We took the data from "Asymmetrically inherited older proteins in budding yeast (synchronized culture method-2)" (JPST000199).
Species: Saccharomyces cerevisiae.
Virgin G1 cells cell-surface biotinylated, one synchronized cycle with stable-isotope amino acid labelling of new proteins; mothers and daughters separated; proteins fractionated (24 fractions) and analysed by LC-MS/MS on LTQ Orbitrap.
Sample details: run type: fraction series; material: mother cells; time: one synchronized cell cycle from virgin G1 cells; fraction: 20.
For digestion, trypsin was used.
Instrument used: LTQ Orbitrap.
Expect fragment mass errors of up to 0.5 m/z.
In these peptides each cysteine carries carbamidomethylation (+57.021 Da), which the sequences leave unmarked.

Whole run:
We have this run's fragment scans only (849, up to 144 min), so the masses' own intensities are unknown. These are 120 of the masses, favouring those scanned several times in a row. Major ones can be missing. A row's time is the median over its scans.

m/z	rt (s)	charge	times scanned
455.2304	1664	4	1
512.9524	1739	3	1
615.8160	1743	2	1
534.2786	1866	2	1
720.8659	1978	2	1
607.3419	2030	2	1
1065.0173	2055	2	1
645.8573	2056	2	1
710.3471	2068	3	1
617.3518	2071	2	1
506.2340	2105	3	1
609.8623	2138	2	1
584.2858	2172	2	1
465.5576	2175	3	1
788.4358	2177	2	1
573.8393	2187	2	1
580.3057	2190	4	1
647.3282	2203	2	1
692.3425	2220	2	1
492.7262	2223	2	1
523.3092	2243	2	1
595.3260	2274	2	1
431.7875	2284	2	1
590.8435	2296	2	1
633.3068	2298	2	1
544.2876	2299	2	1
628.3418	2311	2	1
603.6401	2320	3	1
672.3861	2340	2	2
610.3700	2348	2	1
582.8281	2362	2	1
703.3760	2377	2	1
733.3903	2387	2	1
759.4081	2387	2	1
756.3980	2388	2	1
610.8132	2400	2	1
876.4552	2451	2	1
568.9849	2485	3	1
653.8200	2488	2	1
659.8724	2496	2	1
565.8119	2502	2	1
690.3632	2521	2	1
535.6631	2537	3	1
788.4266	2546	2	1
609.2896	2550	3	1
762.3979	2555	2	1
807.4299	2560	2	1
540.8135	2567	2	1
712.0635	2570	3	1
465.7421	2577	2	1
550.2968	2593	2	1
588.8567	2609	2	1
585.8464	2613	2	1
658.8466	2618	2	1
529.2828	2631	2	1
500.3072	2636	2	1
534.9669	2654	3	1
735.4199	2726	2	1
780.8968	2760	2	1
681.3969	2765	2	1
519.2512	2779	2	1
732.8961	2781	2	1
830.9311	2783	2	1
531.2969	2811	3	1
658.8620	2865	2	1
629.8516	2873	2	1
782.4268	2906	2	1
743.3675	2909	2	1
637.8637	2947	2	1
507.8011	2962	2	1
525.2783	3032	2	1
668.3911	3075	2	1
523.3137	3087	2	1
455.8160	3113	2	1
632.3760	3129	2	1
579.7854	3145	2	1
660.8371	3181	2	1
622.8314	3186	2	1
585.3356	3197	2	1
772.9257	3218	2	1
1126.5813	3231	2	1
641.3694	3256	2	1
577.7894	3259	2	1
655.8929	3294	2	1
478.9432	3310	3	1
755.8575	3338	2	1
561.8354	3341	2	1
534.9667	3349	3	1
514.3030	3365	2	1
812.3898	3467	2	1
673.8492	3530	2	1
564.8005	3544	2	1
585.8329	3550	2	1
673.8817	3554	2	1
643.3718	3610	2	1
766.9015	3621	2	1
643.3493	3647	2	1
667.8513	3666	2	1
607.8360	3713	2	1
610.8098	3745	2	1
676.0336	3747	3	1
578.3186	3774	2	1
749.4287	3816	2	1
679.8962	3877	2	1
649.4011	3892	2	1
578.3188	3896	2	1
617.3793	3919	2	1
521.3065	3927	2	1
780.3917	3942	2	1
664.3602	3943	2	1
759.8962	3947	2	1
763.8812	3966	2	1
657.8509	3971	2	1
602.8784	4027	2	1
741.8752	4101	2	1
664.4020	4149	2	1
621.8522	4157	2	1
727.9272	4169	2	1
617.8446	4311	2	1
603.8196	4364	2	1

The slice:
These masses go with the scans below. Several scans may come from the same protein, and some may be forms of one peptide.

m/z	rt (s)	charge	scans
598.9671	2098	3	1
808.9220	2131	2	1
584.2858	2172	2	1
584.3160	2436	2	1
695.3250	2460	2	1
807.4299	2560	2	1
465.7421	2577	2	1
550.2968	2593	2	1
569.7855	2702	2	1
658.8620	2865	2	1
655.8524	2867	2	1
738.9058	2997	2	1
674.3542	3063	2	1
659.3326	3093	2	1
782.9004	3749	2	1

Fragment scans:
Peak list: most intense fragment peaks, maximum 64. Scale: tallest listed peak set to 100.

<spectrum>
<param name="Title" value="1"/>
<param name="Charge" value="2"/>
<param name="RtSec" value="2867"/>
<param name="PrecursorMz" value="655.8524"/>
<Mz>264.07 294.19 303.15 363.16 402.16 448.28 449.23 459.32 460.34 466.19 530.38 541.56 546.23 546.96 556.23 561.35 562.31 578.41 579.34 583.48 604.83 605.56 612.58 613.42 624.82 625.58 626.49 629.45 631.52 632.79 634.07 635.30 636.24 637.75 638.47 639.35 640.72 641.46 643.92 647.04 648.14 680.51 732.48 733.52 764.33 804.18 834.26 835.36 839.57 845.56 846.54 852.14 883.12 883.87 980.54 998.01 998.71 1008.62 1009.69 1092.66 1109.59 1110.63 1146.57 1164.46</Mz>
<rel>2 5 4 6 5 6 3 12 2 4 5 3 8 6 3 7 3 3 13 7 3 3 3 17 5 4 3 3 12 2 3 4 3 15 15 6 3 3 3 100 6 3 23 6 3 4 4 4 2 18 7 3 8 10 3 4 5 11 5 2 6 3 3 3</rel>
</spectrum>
Candidate: SNTYITTAGAALK
Confidence in the match: secure
Fragment annotation: precursor-H2O^2+ 647.04; y8 732.48; y9 845.56; y7-H2O 613.42; b5 579.34; y5 459.32; y7 631.52; y10 1008.62; b5-H2O 561.35; y9 M+1 846.54; y8 M+1 733.52; b4-H2O 448.28; y11 1109.59; y10 M+1 1009.69; y6 530.38; b4 466.19; b3 303.15; b10 980.54; y11 M+1 1110.63; b6 680.51; b7-NH3 764.33; b12-H2O 1146.57; y11-NH3 1092.66; y5 M+1 460.34

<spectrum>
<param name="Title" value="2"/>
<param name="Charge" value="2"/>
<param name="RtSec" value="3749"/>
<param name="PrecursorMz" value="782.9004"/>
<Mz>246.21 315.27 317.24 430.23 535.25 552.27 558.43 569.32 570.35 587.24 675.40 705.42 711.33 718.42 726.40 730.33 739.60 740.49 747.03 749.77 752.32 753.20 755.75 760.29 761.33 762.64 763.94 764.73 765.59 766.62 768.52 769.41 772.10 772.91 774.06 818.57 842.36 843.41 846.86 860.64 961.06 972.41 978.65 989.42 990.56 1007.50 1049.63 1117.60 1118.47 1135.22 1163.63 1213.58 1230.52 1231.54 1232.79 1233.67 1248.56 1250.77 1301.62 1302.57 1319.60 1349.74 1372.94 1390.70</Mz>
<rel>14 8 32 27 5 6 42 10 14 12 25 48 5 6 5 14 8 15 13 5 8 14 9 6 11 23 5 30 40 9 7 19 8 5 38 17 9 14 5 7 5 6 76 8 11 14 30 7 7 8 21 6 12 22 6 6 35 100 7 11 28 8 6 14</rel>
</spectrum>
Candidate: NTVSNACLFQIAAR
Confidence in the match: secure
Fragment annotation: y11 1250.77; y8 978.65; y6 705.42; y5 558.43; precursor-H2O^2+ 774.06; b11 1248.56; y3 317.24; y9 1049.63; b12 1319.60; y4 430.23; y12^2+ 675.40; b11-NH3 1231.54; y10 1163.63; y7 818.57; b8-NH3 843.41; b6-NH3 570.35; b13 1390.70; y2 246.21; b9 1007.50; b7-NH3 730.33; b6 587.24; b12-NH3 1302.57; b9-NH3 990.56; b6-H2O 569.32; b8-H2O 842.36; y12 1349.74; b9-H2O 989.42; b3 315.27; b12-H2O 1301.62; b10-H2O 1117.60; y11-H2O 1232.79

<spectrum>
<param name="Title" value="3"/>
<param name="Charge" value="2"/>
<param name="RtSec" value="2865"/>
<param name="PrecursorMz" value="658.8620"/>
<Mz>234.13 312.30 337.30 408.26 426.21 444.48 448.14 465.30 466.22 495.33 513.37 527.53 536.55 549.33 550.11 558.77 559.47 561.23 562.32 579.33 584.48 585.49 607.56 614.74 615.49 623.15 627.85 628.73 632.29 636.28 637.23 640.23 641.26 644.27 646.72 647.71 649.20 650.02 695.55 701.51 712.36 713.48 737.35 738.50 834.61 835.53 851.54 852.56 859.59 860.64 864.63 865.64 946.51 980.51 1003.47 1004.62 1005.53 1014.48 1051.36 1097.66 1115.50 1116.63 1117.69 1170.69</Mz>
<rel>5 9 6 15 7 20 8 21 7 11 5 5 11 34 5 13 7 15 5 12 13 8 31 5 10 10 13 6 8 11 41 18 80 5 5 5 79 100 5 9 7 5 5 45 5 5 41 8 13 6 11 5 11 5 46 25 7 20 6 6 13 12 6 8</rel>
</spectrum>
Against scan 1, the neutral mass is about 6.02 Da heavier. The peaks in common include scan 1's b5 and b10. Moved by the same mass: that scan's y5 to 465.30, y6 to 536.55, y7 to 637.23, y8 to 738.50, y9 to 851.54.
Candidate: SNTYITTAGAALK(+6)
Confidence in the match: secure
Fragment annotation: precursor-H2O^2+ 650.02; y8 738.50; y9 851.54; y7 637.23; y11-H2O^2+ 549.33; y5 465.30; y10 1014.48; b5-H2O 561.23; y4 408.26; y11^2+ 558.77; y11 1115.50; b5 579.33; y6 536.55; y12^2+ 615.49; y9 M+1 852.56; b4-H2O 448.14; y9^2+ 426.21; b11 1051.36; y3 337.30; y11-H2O 1097.66; b10 980.51

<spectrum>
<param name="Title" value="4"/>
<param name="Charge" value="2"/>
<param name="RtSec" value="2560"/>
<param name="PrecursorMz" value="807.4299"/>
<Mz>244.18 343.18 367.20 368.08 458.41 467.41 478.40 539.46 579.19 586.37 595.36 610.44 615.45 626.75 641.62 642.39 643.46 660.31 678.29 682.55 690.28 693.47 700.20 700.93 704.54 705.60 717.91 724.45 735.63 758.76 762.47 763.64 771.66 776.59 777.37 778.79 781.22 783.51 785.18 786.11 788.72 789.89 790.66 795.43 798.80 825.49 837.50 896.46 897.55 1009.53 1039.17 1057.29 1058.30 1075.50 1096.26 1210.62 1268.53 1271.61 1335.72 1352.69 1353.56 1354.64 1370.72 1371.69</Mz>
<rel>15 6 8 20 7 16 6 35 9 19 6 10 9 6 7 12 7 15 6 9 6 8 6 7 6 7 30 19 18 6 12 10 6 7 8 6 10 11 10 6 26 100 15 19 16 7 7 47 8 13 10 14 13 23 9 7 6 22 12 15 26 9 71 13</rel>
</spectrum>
Candidate: STSAGNSITANAPVVPK
Confidence in the match: secure
Fragment annotation: b15 1370.72; y9 896.46; y5 539.46; b15-NH3 1353.56; b12 1075.50; b14 1271.61; y7 724.45; y8 795.43; y2 244.18; b15-H2O 1352.69; y10 1009.53; b15 M+1 1371.69; y6 610.44; b15-NH3 M+1 1354.64; y9 M+1 897.55; y12 1210.62; y3 343.18; y15-H2O^2+ 704.54; a8 690.28; b8-H2O 700.20

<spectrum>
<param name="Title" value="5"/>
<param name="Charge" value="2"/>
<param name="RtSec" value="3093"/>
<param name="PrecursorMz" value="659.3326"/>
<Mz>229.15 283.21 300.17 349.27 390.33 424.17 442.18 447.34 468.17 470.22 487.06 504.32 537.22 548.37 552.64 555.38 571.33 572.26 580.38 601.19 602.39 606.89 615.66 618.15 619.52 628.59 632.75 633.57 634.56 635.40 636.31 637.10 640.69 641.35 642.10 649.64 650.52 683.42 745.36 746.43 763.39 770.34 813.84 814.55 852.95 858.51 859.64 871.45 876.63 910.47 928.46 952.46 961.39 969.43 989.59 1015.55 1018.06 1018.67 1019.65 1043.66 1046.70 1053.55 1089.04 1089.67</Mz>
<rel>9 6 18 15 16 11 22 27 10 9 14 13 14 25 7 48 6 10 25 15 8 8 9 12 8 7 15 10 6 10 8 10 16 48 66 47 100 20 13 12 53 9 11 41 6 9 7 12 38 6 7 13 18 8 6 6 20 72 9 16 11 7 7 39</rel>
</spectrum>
Candidate: NNAGFMQSLTTK(+6)
Confidence in the match: probable
Fragment annotation: precursor-H2O^2+ 650.52; y9 1018.67; b7 763.39; y5 555.38; y7 814.55; y10 1089.67; y6 683.42; b3 300.17; y8 961.39; b7-H2O 745.36; b5 504.32; b6 635.40; y4 468.17; b2 229.15; y9 M+1 1019.65; b3-NH3 283.21

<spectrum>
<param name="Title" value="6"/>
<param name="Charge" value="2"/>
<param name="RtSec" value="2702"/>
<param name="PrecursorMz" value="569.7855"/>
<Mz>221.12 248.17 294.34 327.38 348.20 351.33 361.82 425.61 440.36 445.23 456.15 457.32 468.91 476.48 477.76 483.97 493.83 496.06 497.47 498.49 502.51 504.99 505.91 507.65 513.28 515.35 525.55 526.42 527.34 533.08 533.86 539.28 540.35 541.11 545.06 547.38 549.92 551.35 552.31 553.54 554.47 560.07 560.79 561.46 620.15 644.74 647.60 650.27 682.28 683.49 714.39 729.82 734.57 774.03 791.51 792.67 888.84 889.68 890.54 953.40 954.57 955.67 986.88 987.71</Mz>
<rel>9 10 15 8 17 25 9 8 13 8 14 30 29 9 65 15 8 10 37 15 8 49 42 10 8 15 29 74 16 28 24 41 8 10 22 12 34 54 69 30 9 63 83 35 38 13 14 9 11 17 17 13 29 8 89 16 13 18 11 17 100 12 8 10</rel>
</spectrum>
Candidate: SPYGNYYLR(+6)
Confidence in the match: secure
Fragment annotation: y7 954.57; y6 791.51; precursor-H2O^2+ 560.79; y8^2+ 526.42; y7^2+ 477.76; y3 457.32; y5 734.57; b3 348.20; y6 M+1 792.67; y2 294.34; y3-NH3 440.36; y7 M+1 955.67; b6 682.28

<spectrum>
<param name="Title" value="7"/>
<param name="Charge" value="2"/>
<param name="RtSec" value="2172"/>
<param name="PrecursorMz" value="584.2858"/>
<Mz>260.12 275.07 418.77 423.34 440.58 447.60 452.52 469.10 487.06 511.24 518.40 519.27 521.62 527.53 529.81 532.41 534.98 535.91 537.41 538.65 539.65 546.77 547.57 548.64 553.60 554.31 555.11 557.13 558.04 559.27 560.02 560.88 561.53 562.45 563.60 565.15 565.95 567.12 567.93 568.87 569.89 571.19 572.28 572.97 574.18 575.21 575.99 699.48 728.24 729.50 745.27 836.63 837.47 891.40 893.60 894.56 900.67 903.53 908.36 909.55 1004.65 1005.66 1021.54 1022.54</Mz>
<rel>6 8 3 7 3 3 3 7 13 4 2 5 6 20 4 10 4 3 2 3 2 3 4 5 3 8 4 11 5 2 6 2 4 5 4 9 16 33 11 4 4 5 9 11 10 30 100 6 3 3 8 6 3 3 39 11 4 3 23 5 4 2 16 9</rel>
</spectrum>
Candidate: NCGHIYYIK
Confidence in the match: secure
Fragment annotation: y7 893.60; precursor-H2O^2+ 575.21; b7 908.36; y8^2+ 527.53; b8 1021.54; y7 M+1 894.56; b5-NH3 565.15; b8 M+1 1022.54; b2 275.07; b6 745.27; b4 469.10; y3 423.34; y6 836.63; y2 260.12; y5 699.48; b7 M+1 909.55; y6 M+1 837.47; b7-NH3 891.40; b6-NH3 728.24

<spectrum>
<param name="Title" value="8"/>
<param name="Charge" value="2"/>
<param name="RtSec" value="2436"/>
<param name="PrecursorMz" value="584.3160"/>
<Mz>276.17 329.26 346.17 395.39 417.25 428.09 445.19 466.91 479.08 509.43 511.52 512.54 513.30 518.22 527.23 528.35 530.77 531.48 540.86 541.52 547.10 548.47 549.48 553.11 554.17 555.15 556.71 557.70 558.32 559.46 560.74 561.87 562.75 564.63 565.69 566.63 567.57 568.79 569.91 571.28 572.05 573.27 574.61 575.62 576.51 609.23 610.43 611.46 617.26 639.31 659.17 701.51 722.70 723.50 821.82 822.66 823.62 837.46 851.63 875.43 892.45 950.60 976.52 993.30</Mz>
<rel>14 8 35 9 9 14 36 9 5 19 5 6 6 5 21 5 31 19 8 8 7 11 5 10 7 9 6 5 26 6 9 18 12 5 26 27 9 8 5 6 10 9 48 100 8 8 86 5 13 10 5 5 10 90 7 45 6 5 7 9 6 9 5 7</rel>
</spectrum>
Candidate: CGQVITNLTR(+6)
Confidence in the match: secure
Fragment annotation: precursor-H2O^2+ 575.62; y6 723.50; y5 610.43; y7 822.66; b4 445.19; b3 346.17; b5 558.32; y4 509.43; a4 417.25; y8 950.60; y3 395.39; b3-NH3 329.26; y7 M+1 823.62; b5 M+1 559.46; y5 M+1 611.46

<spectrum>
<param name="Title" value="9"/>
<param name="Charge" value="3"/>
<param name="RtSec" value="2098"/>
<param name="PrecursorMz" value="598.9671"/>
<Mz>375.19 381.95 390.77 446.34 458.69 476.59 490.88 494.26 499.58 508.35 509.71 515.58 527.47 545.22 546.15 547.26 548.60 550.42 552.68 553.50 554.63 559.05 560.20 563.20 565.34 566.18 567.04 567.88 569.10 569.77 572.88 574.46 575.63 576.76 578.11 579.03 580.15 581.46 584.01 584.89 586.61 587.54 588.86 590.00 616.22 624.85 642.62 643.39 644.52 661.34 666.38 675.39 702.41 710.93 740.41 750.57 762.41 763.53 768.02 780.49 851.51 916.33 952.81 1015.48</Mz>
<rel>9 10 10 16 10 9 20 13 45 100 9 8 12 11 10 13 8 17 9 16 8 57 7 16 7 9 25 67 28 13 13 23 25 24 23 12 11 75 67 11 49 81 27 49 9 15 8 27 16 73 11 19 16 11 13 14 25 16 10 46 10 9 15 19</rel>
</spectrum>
Candidate: no reliable match

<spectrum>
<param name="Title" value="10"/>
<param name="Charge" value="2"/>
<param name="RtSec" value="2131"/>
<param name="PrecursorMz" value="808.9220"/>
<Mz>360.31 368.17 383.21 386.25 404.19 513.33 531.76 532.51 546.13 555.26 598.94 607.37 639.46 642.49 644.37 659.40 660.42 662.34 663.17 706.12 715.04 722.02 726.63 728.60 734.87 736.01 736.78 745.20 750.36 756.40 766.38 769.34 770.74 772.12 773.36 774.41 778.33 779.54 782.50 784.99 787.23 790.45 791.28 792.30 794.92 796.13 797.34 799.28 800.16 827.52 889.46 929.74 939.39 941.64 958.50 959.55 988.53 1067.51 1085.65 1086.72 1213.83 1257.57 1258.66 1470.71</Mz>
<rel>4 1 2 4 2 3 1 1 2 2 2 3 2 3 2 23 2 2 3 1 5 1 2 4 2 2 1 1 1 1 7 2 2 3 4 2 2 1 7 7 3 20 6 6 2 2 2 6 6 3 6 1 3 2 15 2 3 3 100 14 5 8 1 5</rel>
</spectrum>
Candidate: STSQKPVVMPSDNVK
Confidence in the match: secure
Fragment annotation: y10 1085.65; y6 659.40; y7 790.45; b9 958.50; y10 M+1 1086.72; b12 1257.57; precursor-H2O^2+ 800.16; y8 889.46; y7 M+1 791.28; y11 1213.83; y13^2+ 715.04; b14 1470.71; y3 360.31; y7-NH3 773.36; b7 728.60; b4-H2O 386.25; b8 827.52; y11^2+ 607.37; y10-H2O 1067.51; y9 988.53; y6-NH3 642.49; b4 404.19; y6 M+1 660.42; b9 M+1 959.55; y7-NH3 M+1 774.41; b12 M+1 1258.66

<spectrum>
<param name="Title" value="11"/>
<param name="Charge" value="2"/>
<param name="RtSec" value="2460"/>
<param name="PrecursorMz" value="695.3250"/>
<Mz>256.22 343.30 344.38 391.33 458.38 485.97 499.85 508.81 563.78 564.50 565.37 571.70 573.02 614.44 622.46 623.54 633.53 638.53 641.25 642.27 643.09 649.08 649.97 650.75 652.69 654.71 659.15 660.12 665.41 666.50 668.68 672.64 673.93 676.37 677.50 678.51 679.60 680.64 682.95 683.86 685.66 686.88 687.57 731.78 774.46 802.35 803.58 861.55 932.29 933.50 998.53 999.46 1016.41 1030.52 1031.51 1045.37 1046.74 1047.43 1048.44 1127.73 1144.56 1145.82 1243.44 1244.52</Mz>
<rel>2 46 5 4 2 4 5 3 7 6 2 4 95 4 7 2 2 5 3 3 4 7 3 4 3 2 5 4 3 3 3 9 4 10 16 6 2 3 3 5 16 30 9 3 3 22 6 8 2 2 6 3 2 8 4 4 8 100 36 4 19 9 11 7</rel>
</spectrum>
Candidate: NMPWSCRDPVK
Confidence in the match: secure
Fragment annotation: y8 or b8 1047.43; y9^2+ or b9^2+ 573.02; y3 343.30; y9 or b9 1144.56; b10 1243.44; y7 861.55; b10 M+1 1244.52; y5 614.44; y6 774.46; y4 458.38; b7 932.29

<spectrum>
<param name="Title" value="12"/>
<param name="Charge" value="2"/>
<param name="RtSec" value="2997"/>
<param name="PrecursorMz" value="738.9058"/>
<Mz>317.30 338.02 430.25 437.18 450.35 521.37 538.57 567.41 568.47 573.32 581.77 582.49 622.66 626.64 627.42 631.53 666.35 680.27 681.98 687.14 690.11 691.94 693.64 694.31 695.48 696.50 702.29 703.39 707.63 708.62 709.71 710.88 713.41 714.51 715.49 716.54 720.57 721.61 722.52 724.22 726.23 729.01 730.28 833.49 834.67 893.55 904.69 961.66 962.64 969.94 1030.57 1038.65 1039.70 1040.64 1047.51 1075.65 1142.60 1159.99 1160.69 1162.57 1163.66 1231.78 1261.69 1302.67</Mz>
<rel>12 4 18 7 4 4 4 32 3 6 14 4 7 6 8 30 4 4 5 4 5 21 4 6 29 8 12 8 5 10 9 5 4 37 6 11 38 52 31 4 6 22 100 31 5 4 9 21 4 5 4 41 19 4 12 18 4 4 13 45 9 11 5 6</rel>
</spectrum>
Candidate: NTVSNGALFHIAAR(+6)
Confidence in the match: secure
Fragment annotation: precursor-H2O^2+ 730.28; y11 1162.57; y6 720.57; y7 833.49; y12^2+ 631.53; y9 961.66; y10 1075.65; y11^2+ 581.77; y11 M+1 1163.66; y8 904.69; b7-NH3 627.42; y12 1261.69; y13^2+ 681.98; y7 M+1 834.67; y10^2+ 538.57; y9 M+1 962.64

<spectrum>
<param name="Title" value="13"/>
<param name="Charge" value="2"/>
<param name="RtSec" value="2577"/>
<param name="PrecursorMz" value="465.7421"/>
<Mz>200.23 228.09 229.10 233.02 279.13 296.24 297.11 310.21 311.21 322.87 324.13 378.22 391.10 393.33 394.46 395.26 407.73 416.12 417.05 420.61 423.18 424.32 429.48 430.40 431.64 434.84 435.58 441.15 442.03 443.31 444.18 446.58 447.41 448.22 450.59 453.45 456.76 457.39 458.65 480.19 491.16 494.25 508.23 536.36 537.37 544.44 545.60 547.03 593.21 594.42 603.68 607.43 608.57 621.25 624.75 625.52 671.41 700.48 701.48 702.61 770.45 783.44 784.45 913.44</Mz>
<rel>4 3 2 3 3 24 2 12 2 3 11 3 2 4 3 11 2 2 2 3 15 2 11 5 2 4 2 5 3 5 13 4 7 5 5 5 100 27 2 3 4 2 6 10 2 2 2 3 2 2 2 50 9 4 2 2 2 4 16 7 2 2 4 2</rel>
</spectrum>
Candidate: CYAIIYK
Confidence in the match: secure
Fragment annotation: precursor-H2O^2+ 456.76; y5 607.43; a2 296.24; y3 423.18; y2 310.21; b3 395.26; b2 324.13; y4 536.36; y5 M+1 608.57; b4 508.23; b6 784.45; b5 621.25; y6 770.45; y3 M+1 424.32; y4 M+1 537.37

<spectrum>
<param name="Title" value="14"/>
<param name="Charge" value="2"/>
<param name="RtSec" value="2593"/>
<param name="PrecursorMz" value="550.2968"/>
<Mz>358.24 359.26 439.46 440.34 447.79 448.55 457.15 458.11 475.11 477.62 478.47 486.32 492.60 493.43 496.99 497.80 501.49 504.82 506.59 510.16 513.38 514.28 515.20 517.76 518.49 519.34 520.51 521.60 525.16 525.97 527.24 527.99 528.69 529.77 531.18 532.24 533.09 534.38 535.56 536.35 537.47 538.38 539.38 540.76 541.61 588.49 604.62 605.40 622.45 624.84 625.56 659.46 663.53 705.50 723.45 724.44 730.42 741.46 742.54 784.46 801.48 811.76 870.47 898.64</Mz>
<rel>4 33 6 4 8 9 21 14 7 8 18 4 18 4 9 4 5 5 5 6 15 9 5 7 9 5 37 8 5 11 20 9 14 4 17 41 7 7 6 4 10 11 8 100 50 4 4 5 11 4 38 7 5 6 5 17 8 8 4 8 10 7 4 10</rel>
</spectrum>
Candidate: NSSSVFLPSR(+6)
Confidence in the match: secure
Fragment annotation: y5 625.56; b4-NH3 359.26; y4 478.47; y6 724.44; b6 622.45; y8 898.64; b6-NH3 605.40; b4-H2O 358.24

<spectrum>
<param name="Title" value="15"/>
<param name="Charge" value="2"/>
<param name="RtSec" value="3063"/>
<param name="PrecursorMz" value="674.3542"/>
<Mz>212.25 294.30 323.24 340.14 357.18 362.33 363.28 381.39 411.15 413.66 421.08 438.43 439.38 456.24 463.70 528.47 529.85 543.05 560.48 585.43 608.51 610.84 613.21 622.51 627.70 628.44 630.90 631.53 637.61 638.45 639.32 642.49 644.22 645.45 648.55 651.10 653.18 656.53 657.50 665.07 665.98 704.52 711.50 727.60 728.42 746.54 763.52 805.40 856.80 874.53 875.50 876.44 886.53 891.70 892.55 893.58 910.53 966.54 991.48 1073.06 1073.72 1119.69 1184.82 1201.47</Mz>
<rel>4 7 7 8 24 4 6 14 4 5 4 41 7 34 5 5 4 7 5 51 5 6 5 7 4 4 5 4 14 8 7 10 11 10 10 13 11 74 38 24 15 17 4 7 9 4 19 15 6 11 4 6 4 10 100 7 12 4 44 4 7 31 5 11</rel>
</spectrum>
Candidate: NNQVSTLFYQK(+6)
Confidence in the match: secure
Fragment annotation: y7 892.55; y8 991.48; b4 456.24; y9 1119.69; b3 357.18; y5 704.52; y6 805.40; b6 644.22; y7-H2O 874.53; b3-NH3 340.14; y7 M+1 893.58; a8 876.44; y9^2+ 560.48; b8-H2O 886.53; b2-NH3 212.25

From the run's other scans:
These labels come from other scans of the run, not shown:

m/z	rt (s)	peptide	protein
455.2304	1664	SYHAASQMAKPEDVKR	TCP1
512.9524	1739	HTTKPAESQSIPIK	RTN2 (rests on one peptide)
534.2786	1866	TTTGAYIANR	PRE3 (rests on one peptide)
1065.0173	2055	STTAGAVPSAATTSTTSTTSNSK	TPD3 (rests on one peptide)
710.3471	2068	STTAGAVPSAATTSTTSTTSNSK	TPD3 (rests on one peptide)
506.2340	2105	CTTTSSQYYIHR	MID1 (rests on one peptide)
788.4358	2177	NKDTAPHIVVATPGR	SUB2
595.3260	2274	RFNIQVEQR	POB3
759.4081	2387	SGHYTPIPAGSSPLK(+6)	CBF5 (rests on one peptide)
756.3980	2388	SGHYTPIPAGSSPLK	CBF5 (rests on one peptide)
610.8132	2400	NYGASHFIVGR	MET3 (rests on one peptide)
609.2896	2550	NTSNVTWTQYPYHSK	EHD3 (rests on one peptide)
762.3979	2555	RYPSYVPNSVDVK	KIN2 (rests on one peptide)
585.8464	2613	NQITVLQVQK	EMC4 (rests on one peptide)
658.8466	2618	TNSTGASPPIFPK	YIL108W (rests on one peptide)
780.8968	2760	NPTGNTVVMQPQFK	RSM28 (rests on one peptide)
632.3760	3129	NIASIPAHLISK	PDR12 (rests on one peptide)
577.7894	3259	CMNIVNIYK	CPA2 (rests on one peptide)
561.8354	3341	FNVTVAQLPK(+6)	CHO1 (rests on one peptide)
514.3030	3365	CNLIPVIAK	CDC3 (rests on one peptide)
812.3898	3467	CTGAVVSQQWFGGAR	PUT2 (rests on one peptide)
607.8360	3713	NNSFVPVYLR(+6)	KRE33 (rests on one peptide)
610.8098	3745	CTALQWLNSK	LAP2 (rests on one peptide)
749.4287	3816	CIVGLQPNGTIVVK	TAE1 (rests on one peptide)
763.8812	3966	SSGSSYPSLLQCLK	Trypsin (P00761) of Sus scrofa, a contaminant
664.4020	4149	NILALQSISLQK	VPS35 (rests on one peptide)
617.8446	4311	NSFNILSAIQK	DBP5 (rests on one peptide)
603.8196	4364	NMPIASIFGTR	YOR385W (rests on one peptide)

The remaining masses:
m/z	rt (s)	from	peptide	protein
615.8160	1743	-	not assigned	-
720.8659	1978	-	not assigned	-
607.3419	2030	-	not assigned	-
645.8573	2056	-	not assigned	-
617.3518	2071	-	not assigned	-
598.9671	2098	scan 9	not assigned	-
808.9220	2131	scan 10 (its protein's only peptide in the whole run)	STSQKPVVMPSDNVK	SGN1 (rests on one peptide)
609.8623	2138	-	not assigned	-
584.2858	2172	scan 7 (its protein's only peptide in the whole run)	NCGHIYYIK	TRM112 (rests on one peptide)
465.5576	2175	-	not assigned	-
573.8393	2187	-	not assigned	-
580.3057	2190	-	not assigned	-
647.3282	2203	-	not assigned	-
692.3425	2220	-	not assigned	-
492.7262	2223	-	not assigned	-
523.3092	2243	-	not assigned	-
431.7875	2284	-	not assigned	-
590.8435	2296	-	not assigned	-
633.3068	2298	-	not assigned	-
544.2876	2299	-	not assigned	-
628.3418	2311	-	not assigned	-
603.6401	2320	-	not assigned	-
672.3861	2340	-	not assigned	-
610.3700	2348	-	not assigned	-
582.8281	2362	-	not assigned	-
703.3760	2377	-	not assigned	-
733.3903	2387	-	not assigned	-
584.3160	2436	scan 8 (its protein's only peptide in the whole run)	CGQVITNLTR(+6)	WHI2 (rests on one peptide)
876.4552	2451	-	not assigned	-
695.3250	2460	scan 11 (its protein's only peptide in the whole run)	NMPWSCRDPVK	NOP4 (rests on one peptide)
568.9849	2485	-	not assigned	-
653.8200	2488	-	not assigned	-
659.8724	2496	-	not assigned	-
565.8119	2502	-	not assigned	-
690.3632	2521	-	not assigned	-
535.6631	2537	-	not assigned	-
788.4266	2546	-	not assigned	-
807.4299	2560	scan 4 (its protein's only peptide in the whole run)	STSAGNSITANAPVVPK	ASK10 (rests on one peptide)
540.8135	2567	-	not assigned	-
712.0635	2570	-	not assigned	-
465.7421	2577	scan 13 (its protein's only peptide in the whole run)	CYAIIYK	CUB1 (rests on one peptide)
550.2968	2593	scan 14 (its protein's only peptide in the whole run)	NSSSVFLPSR(+6)	BRR2 (rests on one peptide)
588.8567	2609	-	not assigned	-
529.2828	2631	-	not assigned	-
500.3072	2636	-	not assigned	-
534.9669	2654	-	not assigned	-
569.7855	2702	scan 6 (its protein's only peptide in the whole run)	SPYGNYYLR(+6)	RNY1 (rests on one peptide)
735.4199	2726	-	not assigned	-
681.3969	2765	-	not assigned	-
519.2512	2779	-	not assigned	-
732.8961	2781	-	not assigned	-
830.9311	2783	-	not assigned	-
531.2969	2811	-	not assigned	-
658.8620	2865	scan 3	SNTYITTAGAALK(+6)	YNL247W
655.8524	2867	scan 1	SNTYITTAGAALK	YNL247W
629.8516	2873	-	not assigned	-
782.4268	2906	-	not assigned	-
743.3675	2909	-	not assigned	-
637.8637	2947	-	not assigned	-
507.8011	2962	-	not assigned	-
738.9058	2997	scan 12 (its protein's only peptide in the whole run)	NTVSNGALFHIAAR(+6)	DCW1 (rests on one peptide)
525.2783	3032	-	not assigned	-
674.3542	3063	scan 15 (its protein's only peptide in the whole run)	NNQVSTLFYQK(+6)	RKR1 (rests on one peptide)
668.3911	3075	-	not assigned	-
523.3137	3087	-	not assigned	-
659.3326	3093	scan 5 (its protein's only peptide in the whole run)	NNAGFMQSLTTK(+6)	VPS13 (rests on one peptide)
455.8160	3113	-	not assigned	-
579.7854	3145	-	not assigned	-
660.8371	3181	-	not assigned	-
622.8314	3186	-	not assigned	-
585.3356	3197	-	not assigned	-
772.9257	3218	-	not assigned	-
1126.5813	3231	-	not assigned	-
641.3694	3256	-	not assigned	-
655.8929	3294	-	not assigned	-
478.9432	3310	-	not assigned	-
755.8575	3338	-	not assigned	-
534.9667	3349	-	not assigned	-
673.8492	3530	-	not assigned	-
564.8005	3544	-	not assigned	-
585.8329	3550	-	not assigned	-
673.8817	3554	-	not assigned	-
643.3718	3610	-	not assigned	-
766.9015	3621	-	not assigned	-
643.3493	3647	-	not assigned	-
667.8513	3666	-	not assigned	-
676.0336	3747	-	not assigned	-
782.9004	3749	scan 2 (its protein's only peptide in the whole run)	NTVSNACLFQIAAR	DFG5 (rests on one peptide)
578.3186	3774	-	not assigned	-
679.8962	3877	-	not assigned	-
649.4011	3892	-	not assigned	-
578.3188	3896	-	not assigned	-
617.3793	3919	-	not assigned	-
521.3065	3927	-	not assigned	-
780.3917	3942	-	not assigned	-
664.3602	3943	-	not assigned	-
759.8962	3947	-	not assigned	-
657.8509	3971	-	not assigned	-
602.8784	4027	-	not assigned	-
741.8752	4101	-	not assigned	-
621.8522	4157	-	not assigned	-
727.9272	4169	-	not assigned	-